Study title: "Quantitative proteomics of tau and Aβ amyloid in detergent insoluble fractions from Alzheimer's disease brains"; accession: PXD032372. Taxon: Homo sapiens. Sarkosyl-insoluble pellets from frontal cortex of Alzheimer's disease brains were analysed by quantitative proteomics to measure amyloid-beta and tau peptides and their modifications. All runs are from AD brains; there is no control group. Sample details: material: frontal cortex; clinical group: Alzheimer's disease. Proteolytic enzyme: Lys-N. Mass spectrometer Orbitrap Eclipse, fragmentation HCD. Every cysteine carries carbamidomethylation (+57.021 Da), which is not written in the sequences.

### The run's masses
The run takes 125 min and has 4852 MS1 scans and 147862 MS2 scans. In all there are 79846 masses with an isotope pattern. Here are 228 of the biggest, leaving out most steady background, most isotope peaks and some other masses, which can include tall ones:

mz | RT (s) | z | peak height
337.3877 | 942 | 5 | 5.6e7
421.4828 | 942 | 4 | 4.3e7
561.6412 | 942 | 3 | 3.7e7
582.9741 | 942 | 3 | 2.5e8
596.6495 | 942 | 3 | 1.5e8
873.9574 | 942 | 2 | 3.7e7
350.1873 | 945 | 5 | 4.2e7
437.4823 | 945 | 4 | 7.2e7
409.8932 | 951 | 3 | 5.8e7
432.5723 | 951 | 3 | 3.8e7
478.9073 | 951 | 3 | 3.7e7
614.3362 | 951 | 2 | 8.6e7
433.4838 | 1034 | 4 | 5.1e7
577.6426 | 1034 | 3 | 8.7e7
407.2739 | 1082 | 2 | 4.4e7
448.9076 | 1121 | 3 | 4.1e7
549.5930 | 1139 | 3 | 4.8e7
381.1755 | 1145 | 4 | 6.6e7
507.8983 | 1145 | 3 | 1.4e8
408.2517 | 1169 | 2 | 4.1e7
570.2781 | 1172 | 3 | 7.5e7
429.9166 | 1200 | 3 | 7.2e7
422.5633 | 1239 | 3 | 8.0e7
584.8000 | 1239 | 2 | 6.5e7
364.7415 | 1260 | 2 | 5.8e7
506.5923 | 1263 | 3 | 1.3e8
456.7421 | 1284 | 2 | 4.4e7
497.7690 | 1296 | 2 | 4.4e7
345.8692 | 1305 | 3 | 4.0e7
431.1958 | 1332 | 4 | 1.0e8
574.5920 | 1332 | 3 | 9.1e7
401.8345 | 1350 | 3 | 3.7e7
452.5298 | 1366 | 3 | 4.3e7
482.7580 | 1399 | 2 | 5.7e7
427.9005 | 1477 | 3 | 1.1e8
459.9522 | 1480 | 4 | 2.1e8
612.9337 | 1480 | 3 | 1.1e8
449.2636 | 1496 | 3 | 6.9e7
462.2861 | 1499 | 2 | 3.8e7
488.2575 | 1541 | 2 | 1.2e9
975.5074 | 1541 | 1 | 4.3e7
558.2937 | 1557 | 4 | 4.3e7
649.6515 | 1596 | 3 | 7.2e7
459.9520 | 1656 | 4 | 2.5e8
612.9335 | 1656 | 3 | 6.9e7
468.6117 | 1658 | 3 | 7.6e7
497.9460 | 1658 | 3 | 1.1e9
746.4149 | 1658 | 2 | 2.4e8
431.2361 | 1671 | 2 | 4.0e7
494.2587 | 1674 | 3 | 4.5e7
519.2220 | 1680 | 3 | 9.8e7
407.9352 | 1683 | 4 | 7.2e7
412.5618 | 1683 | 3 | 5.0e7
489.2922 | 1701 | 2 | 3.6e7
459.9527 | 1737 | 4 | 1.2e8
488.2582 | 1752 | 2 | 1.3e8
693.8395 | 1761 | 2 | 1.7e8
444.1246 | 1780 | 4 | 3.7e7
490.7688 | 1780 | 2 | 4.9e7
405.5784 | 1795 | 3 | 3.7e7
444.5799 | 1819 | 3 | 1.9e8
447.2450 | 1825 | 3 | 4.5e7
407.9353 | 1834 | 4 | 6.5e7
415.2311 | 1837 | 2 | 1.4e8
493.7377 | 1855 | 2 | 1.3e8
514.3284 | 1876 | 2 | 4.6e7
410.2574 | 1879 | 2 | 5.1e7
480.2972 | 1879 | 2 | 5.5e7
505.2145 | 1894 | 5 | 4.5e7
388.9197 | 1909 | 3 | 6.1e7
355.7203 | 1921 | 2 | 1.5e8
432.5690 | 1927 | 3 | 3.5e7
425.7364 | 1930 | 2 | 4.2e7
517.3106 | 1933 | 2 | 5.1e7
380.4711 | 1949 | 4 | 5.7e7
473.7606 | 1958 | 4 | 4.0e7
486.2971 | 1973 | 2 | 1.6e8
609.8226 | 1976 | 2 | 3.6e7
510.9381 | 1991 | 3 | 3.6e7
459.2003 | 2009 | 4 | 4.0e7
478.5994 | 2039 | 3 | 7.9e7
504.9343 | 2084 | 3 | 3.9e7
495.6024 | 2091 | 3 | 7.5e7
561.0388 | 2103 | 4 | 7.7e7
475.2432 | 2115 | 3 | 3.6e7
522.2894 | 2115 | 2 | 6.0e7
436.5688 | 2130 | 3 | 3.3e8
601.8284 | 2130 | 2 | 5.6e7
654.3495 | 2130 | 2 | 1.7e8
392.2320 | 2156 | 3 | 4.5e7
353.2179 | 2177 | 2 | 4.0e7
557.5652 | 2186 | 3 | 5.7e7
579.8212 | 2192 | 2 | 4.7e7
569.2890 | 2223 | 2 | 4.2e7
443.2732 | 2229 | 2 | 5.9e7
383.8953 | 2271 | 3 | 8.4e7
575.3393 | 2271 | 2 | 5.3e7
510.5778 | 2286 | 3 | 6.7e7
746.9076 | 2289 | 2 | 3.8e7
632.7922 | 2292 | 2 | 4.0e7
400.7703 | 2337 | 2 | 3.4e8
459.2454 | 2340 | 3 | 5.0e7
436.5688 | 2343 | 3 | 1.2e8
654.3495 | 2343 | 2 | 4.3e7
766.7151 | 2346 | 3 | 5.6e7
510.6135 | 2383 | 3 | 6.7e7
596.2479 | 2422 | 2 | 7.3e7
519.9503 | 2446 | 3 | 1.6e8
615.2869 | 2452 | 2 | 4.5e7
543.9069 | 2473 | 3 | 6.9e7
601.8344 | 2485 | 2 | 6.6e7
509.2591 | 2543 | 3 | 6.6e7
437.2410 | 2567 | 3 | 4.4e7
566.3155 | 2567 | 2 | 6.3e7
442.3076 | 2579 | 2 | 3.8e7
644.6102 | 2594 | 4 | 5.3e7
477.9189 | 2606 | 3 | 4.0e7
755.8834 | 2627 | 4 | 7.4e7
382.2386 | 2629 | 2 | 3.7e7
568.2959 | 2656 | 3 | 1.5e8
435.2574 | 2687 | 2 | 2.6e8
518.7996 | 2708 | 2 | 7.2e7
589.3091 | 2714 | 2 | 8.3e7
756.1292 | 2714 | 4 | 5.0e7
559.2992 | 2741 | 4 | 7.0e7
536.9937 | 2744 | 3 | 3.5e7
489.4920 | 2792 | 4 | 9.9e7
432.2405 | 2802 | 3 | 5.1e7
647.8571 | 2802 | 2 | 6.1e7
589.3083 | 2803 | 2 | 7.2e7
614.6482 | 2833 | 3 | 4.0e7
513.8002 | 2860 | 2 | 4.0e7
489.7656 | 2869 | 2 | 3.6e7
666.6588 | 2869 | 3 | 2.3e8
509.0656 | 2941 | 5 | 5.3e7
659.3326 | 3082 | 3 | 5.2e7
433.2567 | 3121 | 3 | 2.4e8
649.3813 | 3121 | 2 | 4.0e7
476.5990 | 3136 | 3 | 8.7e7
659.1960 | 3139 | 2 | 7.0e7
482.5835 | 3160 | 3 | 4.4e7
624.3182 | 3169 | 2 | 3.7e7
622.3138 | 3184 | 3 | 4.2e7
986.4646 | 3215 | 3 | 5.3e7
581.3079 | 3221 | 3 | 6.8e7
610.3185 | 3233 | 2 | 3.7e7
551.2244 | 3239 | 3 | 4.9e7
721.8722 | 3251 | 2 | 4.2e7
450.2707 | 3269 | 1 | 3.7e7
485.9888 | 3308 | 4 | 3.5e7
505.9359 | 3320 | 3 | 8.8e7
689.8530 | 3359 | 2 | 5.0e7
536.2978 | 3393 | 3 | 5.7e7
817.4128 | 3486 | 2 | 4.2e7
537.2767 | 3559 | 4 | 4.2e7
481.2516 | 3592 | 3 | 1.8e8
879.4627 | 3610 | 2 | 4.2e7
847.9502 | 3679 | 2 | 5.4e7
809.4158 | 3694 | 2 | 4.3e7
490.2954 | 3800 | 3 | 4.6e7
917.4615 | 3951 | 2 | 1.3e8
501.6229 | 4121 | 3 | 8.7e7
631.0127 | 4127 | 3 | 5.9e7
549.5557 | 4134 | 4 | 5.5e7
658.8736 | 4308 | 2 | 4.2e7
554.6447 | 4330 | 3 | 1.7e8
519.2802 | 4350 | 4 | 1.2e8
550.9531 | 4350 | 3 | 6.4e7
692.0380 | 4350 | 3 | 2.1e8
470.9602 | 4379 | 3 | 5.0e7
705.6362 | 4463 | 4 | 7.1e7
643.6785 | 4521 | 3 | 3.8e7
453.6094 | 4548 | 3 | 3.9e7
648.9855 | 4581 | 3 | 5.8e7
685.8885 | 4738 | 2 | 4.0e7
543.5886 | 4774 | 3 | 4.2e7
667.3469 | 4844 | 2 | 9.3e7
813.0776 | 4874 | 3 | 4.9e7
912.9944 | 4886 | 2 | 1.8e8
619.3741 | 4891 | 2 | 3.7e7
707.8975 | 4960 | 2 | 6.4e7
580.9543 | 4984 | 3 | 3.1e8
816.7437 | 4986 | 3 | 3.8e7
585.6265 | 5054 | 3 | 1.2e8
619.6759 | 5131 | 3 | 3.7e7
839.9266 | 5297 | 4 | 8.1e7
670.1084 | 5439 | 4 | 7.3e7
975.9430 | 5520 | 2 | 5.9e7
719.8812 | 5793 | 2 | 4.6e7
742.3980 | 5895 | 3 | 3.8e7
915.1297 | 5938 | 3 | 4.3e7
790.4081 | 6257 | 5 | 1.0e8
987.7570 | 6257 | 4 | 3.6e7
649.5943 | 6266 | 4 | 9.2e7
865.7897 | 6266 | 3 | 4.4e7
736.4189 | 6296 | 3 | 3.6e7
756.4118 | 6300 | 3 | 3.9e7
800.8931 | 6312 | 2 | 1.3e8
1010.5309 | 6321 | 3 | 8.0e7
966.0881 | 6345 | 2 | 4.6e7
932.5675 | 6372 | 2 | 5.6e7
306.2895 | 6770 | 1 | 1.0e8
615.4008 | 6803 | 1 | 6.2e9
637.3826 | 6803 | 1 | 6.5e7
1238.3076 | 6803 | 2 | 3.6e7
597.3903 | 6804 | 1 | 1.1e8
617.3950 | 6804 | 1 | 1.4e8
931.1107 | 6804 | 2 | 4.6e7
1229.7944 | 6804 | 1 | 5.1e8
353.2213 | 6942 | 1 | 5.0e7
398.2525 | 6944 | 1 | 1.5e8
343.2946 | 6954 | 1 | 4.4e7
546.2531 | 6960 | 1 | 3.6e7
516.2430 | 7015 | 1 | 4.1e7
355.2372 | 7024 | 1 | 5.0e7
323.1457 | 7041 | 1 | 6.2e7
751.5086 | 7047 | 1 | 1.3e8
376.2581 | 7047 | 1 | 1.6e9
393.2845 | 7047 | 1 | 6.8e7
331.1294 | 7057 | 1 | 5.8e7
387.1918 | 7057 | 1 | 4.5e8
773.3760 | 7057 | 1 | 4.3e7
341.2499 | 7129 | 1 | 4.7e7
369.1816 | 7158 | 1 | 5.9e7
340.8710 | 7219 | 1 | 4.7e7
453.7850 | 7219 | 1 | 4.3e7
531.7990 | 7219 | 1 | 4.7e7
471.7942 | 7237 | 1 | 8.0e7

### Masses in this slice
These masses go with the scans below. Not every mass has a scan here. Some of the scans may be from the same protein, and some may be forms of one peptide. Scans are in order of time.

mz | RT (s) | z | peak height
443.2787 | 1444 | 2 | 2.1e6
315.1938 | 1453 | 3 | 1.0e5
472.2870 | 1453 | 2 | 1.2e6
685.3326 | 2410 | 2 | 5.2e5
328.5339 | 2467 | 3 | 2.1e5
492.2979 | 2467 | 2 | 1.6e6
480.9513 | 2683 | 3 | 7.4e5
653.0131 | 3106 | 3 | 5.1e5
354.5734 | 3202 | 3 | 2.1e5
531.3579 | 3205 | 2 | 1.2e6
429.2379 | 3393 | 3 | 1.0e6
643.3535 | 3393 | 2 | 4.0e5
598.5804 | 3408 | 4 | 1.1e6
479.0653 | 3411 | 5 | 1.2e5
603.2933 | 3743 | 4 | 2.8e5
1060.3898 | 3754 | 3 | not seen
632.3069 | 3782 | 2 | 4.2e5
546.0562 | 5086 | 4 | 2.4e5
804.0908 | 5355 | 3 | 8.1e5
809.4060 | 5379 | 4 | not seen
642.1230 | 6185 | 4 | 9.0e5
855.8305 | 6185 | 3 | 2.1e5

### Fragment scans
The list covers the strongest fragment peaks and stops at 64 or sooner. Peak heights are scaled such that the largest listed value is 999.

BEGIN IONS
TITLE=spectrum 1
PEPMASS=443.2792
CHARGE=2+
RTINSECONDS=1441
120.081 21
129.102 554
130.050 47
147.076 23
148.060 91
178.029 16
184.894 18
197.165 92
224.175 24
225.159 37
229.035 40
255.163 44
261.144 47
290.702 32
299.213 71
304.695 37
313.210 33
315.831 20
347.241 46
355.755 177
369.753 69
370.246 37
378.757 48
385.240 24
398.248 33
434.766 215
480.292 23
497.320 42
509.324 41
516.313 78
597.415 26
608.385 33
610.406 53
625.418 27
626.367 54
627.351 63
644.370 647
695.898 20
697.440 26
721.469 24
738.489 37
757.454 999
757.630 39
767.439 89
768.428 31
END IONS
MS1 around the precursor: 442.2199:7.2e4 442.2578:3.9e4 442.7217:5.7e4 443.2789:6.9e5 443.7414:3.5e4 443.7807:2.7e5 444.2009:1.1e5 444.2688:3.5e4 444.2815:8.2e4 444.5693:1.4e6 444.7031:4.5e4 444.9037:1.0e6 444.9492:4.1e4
Proposed peptide: KLQRVLE 90%
Marked peaks: 148.060 = y1+, 261.144 = y2+, 516.313 = y4+, 644.370 = y5+, 757.454 = y6+, 370.246 = b3+, 625.418 = b5+, 313.210 = b5++, 369.753 = b6++, 130.050 = y1-H2O+, 224.175 = b2-H2O+, 225.159 = b2-NH3+, 255.163 = b4-NH3++, 608.385 = b5-NH3+, 304.695 = b5-NH3++, 721.469 = b6-NH3+, 597.415 = a5+, 434.766 = p-NH3++, 398.248 = internal LQR, 497.320 = internal LQRV

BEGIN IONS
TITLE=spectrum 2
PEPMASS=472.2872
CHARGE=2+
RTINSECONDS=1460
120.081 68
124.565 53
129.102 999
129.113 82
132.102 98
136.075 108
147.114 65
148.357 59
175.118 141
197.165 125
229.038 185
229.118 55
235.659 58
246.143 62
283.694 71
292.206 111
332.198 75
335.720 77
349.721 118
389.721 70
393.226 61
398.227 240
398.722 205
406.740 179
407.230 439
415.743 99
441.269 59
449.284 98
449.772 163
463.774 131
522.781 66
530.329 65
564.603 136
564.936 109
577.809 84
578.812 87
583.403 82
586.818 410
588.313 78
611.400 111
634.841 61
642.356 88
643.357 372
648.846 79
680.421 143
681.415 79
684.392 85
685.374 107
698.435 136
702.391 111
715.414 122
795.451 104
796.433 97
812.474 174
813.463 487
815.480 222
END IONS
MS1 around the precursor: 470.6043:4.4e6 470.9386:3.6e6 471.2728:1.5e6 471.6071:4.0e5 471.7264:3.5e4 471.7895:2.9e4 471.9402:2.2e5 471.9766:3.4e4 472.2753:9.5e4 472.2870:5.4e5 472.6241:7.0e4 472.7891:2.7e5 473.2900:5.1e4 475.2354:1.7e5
Proposed peptide: KLRNVSNL 90%
Marked peaks: 132.102 = y1+, 246.143 = y2+, 702.391 = y6+, 815.480 = y7+, 611.400 = b5+, 698.435 = b6+, 349.721 = b6++, 812.474 = b7+, 406.740 = b7++, 229.118 = y2-NH3+, 684.392 = y6-H2O+, 685.374 = y6-NH3+, 680.421 = b6-H2O+, 681.415 = b6-NH3+, 795.451 = b7-NH3+, 398.227 = b7-NH3++, 583.403 = a5+, 463.774 = p-NH3++, 129.113 = imm R

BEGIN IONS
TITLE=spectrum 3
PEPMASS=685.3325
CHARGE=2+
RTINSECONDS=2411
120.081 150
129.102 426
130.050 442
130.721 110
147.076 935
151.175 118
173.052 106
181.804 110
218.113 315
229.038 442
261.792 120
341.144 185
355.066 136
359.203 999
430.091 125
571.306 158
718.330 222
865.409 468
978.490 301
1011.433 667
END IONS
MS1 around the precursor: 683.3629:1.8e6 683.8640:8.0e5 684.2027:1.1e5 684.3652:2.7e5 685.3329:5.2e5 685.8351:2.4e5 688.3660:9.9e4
Proposed peptide: KQSSEGTFLSSAQ 90%
Marked peaks: 147.076 = y1+, 218.113 = y2+, 718.330 = b7+, 865.409 = b8+, 978.490 = b9+, 130.050 = y1-NH3+, 120.081 = imm F

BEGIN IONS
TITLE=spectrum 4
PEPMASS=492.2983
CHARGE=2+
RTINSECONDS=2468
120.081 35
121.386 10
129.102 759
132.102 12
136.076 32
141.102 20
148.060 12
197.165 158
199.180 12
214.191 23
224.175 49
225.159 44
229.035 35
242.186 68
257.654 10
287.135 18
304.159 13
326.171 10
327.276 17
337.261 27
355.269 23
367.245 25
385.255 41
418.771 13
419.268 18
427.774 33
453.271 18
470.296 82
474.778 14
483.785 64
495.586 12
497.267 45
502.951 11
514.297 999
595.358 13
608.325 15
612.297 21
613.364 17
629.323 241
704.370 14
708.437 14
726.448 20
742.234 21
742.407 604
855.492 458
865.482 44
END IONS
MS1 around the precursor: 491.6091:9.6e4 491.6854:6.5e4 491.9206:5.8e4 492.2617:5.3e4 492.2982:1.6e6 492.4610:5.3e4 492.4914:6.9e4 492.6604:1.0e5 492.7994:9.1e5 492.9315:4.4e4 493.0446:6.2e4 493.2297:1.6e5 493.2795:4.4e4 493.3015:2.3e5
Proposed peptide: KLLDPIRE 99%
Marked peaks: 148.060 = y1+, 304.159 = y2+, 514.297 = y4+, 257.654 = y4++, 629.323 = y5+, 742.407 = y6+, 855.492 = y7+, 242.186 = b2+, 355.269 = b3+, 470.296 = b4+, 418.771 = b7++, 287.135 = y2-NH3+, 497.267 = y4-NH3+, 612.297 = y5-NH3+, 224.175 = b2-H2O+, 225.159 = b2-NH3+, 337.261 = b3-H2O+, 453.271 = b4-NH3+, 214.191 = a2+, 327.276 = a3+, 483.785 = p-NH3++, 326.171 = internal LDP, 367.245 = internal PIR

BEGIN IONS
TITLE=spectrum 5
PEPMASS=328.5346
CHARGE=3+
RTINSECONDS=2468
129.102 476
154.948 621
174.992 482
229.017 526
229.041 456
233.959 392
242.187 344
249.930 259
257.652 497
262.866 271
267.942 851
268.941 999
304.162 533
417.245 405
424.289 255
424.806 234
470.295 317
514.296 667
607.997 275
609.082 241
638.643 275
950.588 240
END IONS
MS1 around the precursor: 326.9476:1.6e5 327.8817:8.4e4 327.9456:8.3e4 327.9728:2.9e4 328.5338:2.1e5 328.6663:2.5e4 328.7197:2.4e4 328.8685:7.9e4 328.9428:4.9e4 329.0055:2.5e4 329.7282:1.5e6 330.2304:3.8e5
The same neutral mass as scan 4, in a different charge state and at about the same time. The peaks in common include scan 4's b2+, b4+, y2+, y4+ and y4++.
Proposed peptide: KLLDPIRE 99%
Marked peaks: 304.162 = y2+, 417.245 = y3+, 514.296 = y4+, 257.652 = y4++, 242.187 = b2+, 470.295 = b4+

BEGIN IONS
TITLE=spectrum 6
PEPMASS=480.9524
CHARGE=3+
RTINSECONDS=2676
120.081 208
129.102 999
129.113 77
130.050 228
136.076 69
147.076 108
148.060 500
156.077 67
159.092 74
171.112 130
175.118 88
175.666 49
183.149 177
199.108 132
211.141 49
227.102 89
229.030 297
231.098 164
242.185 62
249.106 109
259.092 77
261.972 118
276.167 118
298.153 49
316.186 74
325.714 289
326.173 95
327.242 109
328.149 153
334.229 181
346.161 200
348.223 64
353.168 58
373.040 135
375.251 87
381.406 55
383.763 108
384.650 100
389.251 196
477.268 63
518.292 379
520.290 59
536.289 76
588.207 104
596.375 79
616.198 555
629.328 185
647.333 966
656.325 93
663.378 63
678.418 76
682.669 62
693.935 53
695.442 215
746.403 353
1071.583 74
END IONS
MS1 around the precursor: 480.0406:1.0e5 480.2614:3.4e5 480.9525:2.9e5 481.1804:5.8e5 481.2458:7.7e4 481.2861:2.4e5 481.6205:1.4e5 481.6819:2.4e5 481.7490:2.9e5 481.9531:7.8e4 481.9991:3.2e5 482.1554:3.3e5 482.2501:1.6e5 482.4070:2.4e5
Proposed peptide: KLKPEVVEELTR 99%
Marked peaks: 175.118 = y1+, 276.167 = y2+, 389.251 = y3+, 518.292 = y4+, 647.333 = y5+, 746.403 = y6+, 536.289 = y9++, 242.185 = b2+, 596.375 = b5+, 695.442 = b6+, 348.223 = b6++, 629.328 = y5-H2O+, 678.418 = b6-NH3+, 129.113 = imm R

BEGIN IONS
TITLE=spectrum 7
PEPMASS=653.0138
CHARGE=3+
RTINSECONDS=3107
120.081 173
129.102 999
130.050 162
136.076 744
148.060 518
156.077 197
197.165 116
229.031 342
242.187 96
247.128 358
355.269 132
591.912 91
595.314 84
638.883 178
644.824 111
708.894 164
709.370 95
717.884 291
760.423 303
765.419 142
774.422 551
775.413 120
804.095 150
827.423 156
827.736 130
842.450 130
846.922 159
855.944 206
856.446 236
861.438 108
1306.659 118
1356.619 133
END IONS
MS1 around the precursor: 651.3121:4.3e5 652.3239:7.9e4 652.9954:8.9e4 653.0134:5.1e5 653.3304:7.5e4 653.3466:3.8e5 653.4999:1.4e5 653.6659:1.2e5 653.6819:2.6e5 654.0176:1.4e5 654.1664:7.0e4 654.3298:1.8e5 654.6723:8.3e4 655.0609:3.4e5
Proposed peptide: KIITVEKHPDADSLYVE 90%
Marked peaks: 148.060 = y1+, 247.128 = y2+, 242.187 = b2+, 355.269 = b3+, 717.884 = b13++, 774.422 = b14++, 130.050 = y1-H2O+, 709.370 = b13-NH3++, 765.419 = b14-H2O++, 136.076 = imm Y

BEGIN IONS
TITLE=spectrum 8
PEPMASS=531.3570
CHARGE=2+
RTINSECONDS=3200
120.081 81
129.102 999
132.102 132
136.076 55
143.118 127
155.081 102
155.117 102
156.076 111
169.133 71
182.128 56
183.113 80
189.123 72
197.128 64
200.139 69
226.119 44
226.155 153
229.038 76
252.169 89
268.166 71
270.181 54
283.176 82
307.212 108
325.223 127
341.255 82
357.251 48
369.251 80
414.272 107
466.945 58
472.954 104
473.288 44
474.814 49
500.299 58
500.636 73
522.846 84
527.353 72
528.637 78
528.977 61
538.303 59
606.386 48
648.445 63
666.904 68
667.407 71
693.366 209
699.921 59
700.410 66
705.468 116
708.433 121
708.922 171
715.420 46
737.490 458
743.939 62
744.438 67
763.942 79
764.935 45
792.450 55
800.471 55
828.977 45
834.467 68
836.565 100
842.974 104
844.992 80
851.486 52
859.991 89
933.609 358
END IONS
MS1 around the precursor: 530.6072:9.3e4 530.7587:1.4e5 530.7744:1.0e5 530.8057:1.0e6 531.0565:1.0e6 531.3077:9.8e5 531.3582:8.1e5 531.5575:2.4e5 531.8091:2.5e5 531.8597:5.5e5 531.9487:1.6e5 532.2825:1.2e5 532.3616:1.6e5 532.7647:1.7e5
Proposed peptide: KPVPLIGPKL 99%
Marked peaks: 132.102 = y1+, 357.251 = y3+, 414.272 = y4+, 527.353 = y5+, 737.490 = y7+, 369.251 = y7++, 836.565 = y8+, 933.609 = y9+, 226.155 = b2+, 325.223 = b3+, 648.445 = b6+, 705.468 = b7+, 307.212 = b3-H2O+, 522.846 = p-NH3++, 268.166 = internal IGP, 283.176 = internal GPK

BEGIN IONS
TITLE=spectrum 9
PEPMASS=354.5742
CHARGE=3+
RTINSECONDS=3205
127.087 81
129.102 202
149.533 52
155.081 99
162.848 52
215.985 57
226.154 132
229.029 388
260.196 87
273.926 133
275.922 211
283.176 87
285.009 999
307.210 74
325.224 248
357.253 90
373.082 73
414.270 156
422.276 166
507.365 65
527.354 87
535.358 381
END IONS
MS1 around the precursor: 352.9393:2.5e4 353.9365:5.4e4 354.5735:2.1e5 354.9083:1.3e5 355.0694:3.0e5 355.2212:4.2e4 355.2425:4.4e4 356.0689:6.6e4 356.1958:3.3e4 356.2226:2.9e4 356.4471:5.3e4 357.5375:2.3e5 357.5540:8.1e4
Same neutral mass as scan 8, at another charge and at about the same time. The peaks in common include that scan's b2+, b3+, y3+, y4+ and y5+.
Proposed peptide: KPVPLIGPKL 99%
Marked peaks: 260.196 = y2+, 357.253 = y3+, 414.270 = y4+, 527.354 = y5+, 226.154 = b2+, 325.224 = b3+, 422.276 = b4+, 535.358 = b5+, 307.210 = b3-H2O+, 507.365 = a5+, 283.176 = internal GPK

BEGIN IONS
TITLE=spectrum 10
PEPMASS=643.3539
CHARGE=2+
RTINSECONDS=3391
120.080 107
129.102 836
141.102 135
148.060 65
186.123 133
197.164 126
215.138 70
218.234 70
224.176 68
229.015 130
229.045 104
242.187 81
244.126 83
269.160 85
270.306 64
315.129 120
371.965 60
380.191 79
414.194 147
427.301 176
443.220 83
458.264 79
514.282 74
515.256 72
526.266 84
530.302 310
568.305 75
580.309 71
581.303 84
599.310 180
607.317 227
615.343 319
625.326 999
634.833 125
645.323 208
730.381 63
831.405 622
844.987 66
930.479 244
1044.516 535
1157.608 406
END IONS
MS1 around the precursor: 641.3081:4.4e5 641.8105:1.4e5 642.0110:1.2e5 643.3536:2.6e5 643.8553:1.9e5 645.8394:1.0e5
Proposed peptide: KLNVWDIGGQR 99%
Marked peaks: 530.302 = y5+, 645.323 = y6+, 831.405 = y7+, 930.479 = y8+, 1044.516 = y9+, 1157.608 = y10+, 242.187 = b2+, 224.176 = b2-H2O+, 634.833 = p-NH3++

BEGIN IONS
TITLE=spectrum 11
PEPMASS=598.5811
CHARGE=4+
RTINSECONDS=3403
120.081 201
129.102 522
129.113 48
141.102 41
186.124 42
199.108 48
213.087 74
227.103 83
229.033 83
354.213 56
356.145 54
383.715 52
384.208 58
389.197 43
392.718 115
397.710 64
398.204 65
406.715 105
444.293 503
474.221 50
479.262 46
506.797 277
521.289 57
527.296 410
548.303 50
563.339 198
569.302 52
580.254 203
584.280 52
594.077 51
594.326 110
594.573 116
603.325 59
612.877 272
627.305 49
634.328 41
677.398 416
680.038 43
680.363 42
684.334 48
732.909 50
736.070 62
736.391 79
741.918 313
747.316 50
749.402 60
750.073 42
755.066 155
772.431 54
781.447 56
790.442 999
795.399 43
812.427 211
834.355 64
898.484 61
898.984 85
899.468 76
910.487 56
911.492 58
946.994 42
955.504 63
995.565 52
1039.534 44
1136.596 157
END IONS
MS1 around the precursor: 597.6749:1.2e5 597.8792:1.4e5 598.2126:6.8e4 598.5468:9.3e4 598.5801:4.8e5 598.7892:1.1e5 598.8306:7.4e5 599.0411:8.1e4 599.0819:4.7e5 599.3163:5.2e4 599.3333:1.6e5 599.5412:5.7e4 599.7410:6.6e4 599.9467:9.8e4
Proposed peptide: KGPAKNSEPEEVIPSRLDIRVG 99%
Marked peaks: 444.293 = y4+, 506.797 = y9++, 563.339 = y10++, 612.877 = y11++, 677.398 = y12++, 741.918 = y13++, 790.442 = y14++, 527.296 = y14+++, 898.484 = y16++, 955.504 = y17++, 680.038 = y18+++, 736.070 = y20+++, 755.066 = y21+++, 186.124 = b2+, 354.213 = b4+, 812.427 = b8+, 406.715 = b8++, 584.280 = b11++, 995.565 = y9-NH3+, 732.909 = y13-H2O++, 781.447 = y14-H2O++, 946.994 = y17-NH3++, 795.399 = b8-NH3+, 397.710 = b8-H2O++, 398.204 = b8-NH3++, 594.077 = p-H2O++++, 594.326 = p-NH3++++, 199.108 = internal EP-CO, 227.103 = internal EP, 356.145 = internal EPE, 569.302 = internal PSRLD, 129.113 = imm R, 594.573 = p-NH3++++ isotope, 898.984 = y16++ isotope

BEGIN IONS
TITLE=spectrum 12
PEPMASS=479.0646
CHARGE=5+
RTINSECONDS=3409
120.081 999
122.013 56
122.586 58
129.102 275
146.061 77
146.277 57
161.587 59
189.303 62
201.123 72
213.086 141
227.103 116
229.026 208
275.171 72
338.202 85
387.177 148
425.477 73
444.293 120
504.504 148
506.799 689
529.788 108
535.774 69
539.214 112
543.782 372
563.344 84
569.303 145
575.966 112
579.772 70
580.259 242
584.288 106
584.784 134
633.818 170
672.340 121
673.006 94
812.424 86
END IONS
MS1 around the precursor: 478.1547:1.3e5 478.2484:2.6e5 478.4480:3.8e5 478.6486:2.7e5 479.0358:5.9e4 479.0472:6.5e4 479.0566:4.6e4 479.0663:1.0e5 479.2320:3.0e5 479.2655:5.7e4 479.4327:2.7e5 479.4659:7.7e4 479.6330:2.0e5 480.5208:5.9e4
The same neutral mass as scan 11, in a different charge state and at about the same time. Recurring here: that scan's b8+, b11++, y4+, y9++ and y10++.
Proposed peptide: KGPAKNSEPEEVIPSRLDIRVG 60%; alternatively something else 40%
Marked peaks: 444.293 = y4+, 506.799 = y9++, 338.202 = y9+++, 563.344 = y10++, 812.424 = b8+, 584.288 = b11++, 633.818 = b12++, 569.303 = internal PSRLD

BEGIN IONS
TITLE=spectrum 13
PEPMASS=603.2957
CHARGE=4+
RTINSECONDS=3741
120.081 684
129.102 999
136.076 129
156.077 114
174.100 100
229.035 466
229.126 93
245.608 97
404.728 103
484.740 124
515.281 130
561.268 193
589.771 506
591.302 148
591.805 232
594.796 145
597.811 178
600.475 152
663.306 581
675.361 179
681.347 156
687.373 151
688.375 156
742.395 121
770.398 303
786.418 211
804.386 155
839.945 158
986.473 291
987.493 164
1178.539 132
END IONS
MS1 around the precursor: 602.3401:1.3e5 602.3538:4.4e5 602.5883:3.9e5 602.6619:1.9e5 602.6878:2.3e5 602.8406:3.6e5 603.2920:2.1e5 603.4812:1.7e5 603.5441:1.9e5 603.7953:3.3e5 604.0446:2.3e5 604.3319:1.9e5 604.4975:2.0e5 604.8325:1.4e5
Proposed peptide: KGSLESPATDVFGSTEEGEKRW 90%
Marked peaks: 675.361 = y5+, 804.386 = y6+, 561.268 = y9++, 1178.539 = y10+, 589.771 = y10++, 663.306 = y11++, 515.281 = b5+, 770.398 = b8+, 986.473 = b10+, 681.347 = b7-H2O+, 484.740 = b10-H2O++, 120.081 = imm F

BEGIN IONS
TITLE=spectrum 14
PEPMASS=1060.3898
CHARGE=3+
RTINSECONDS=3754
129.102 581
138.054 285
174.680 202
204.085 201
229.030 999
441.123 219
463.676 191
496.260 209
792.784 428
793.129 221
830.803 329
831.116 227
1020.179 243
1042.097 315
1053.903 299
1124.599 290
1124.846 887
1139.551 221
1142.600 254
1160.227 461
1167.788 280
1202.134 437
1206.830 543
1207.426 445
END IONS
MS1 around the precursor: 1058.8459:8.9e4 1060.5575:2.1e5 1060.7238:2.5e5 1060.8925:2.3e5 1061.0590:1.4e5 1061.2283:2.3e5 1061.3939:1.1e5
Proposed peptide: no peptide assigned

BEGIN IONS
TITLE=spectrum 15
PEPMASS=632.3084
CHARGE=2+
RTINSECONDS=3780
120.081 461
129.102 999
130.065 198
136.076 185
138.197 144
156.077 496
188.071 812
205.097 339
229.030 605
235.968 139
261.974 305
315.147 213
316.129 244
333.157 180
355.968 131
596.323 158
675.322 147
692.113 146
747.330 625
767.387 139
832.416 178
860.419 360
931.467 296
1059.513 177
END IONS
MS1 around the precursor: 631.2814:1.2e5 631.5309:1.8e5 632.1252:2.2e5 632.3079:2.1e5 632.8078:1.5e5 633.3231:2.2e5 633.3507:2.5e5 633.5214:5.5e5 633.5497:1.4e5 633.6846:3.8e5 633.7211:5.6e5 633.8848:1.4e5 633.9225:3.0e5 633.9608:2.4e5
Proposed peptide: KISEECIAQW 90%
Marked peaks: 205.097 = y1+, 333.157 = y2+, 747.330 = b6+, 860.419 = b7+, 931.467 = b8+, 1059.513 = b9+, 315.147 = y2-H2O+, 316.129 = y2-NH3+

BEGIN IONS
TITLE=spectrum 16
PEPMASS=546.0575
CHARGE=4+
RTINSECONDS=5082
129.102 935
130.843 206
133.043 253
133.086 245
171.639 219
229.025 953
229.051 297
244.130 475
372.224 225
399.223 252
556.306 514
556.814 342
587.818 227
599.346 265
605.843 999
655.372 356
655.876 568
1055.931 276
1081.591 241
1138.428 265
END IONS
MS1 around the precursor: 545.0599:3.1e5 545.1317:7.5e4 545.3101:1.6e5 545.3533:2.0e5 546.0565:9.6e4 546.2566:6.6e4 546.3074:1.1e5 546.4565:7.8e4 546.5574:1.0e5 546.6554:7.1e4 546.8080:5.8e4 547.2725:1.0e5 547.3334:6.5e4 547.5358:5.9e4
Proposed peptide: KEELQDRLVVVLCNLKPQ 90%
Marked peaks: 244.130 = y2+, 372.224 = y3+, 599.346 = y5+, 556.306 = b9++, 605.843 = b10++, 655.372 = b11++, 133.043 = imm C(cam), 655.876 = b11++ isotope

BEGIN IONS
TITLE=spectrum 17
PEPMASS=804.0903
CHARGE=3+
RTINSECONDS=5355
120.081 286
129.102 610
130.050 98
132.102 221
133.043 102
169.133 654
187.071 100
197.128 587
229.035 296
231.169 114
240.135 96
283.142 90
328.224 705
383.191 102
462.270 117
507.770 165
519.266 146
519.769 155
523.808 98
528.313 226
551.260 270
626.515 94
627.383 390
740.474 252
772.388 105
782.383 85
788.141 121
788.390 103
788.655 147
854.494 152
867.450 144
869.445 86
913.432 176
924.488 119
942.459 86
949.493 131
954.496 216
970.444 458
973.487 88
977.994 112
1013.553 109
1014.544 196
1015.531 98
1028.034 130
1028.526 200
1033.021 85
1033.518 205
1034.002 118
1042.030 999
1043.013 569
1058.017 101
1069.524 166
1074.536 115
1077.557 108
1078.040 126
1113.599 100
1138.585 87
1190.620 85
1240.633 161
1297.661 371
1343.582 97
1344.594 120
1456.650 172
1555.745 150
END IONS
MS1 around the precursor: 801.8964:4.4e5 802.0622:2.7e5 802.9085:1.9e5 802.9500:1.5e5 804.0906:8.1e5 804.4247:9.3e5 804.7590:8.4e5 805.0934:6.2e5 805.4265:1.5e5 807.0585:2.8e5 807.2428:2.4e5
Proposed peptide: KQATVVLNCVGPYRFYGEPVI 98%
Marked peaks: 132.102 = y1+, 231.169 = y2+, 328.224 = y3+, 1240.633 = y10+, 1297.661 = y11+, 1077.557 = y19++, 528.313 = b5+, 627.383 = b6+, 740.474 = b7+, 854.494 = b8+, 1014.544 = b9+, 507.770 = b9++, 1113.599 = b10+, 867.450 = b15++, 1042.030 = b18++, 240.135 = b2-NH3+, 120.081 = b2-H2O++, 1033.021 = b18-H2O++, 1033.518 = b18-NH3++, 383.191 = internal GEPV, 133.043 = imm C(cam)

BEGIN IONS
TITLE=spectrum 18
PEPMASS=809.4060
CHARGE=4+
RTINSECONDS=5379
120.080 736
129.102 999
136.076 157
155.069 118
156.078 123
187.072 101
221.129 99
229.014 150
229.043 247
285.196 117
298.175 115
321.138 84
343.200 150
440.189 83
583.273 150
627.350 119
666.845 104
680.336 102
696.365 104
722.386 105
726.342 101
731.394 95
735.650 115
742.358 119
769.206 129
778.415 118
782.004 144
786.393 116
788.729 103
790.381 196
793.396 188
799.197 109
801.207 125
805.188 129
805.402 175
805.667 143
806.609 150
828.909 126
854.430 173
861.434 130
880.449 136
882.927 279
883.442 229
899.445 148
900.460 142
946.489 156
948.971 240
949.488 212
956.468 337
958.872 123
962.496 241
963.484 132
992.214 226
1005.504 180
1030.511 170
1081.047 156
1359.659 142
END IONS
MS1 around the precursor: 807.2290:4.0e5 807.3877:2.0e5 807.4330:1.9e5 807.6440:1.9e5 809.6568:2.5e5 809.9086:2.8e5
Proposed peptide: KQIDAASFTLTFFGQGYSQGTGTDKNKPNI 90%
Marked peaks: 343.200 = y3+, 680.336 = y13++, 790.381 = y15++, 854.430 = y16++, 882.927 = y17++, 956.468 = y18++, 627.350 = b6+, 861.434 = b8+, 962.496 = b9+, 120.080 = b2-H2O++, 696.365 = b7-H2O+, 136.076 = imm Y

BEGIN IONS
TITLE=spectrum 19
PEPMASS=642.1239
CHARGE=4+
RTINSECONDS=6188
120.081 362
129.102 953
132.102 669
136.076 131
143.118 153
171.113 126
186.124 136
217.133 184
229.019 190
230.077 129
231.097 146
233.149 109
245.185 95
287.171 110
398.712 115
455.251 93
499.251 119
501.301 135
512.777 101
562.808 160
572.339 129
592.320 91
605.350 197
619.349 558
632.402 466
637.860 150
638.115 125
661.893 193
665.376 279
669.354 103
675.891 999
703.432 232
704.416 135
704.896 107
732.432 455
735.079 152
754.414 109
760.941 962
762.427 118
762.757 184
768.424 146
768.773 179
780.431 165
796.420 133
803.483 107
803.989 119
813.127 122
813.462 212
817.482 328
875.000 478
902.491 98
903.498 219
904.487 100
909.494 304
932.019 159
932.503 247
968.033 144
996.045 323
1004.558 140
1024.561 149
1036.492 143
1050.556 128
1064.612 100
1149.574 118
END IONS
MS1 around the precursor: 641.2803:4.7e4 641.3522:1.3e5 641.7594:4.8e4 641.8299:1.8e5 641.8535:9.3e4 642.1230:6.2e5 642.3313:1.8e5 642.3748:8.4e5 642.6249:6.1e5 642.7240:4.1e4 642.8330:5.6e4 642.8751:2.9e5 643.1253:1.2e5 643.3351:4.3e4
Proposed peptide: KSAPDQEVRILLLGLDNAGKTTLL 90%
Marked peaks: 132.102 = y1+, 245.185 = y2+, 632.402 = y6+, 703.432 = y7+, 817.482 = y8+, 932.503 = y9+, 813.127 = y23+++, 287.171 = b3+, 499.251 = b5+, 562.808 = b10++, 619.349 = b11++, 675.891 = b12++, 732.432 = b13++, 760.941 = b14++, 875.000 = b16++, 932.019 = b17++, 996.045 = b19++, 637.860 = p-NH3++++, 143.118 = internal LG-CO, 171.113 = internal LG, 186.124 = internal GK, 230.077 = internal DN, 638.115 = p-NH3++++ isotope, 813.462 = y23+++ isotope

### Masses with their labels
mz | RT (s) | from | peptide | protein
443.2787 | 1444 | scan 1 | KLQRVLE | SCCPDH
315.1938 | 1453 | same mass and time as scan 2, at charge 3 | KLRNVSNL | SCCPDH
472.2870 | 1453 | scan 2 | KLRNVSNL | SCCPDH
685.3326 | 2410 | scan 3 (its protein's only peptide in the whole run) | KQSSEGTFLSSAQ | TOM1L2 (rests on one peptide)
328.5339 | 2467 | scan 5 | KLLDPIRE | YARS1
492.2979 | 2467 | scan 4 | KLLDPIRE | YARS1
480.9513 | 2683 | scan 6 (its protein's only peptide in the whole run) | KLKPEVVEELTR | NCS1 (rests on one peptide)
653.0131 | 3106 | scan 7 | KIITVEKHPDADSLYVE | YARS1
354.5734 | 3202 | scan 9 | KPVPLIGPKL | SCCPDH
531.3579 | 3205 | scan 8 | KPVPLIGPKL | SCCPDH
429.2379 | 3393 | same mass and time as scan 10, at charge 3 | KLNVWDIGGQR | ARL3
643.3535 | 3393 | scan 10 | KLNVWDIGGQR | ARL3
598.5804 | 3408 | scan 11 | KGPAKNSEPEEVIPSRLDIRVG | YARS1
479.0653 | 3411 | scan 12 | KGPAKNSEPEEVIPSRLDIRVG (uncertain) | YARS1, if the peptide is right
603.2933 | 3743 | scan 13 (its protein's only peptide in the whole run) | KGSLESPATDVFGSTEEGEKRW | PSMD12 (rests on one peptide)
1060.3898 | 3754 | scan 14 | not assigned | -
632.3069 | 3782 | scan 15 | KISEECIAQW | YARS1
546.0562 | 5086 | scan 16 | KEELQDRLVVVLCNLKPQ | YARS1
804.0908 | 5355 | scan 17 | KQATVVLNCVGPYRFYGEPVI | SCCPDH
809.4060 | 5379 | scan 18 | KQIDAASFTLTFFGQGYSQGTGTDKNKPNI | SCCPDH
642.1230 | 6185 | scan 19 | KSAPDQEVRILLLGLDNAGKTTLL | ARL3
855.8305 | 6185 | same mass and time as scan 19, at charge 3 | KSAPDQEVRILLLGLDNAGKTTLL | ARL3

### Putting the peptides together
- Scans 1, 2, 8, 9, 17 and 18: 5 peptides of Saccharopine dehydrogenase-like oxidoreductase (SCCPDH, Q8NBX0). These scans cover residues 51-57, 90-110, 212-229 and 329-358 of its 429 residues.
- Scans 4, 5, 7, 11, 15 and 16: 5 peptides of Tyrosine--tRNA ligase, cytoplasmic (YARS1, P54577). These scans cover residues 319-326, 352-390, 412-429 and 496-505 of its 528 residues. Scan 12 may belong here too.
- Scans 10 and 19: 2 peptides of ADP-ribosylation factor-like protein 3 (ARL3, P36405). These scans cover residues 11-34 and 62-72 of its 182 residues.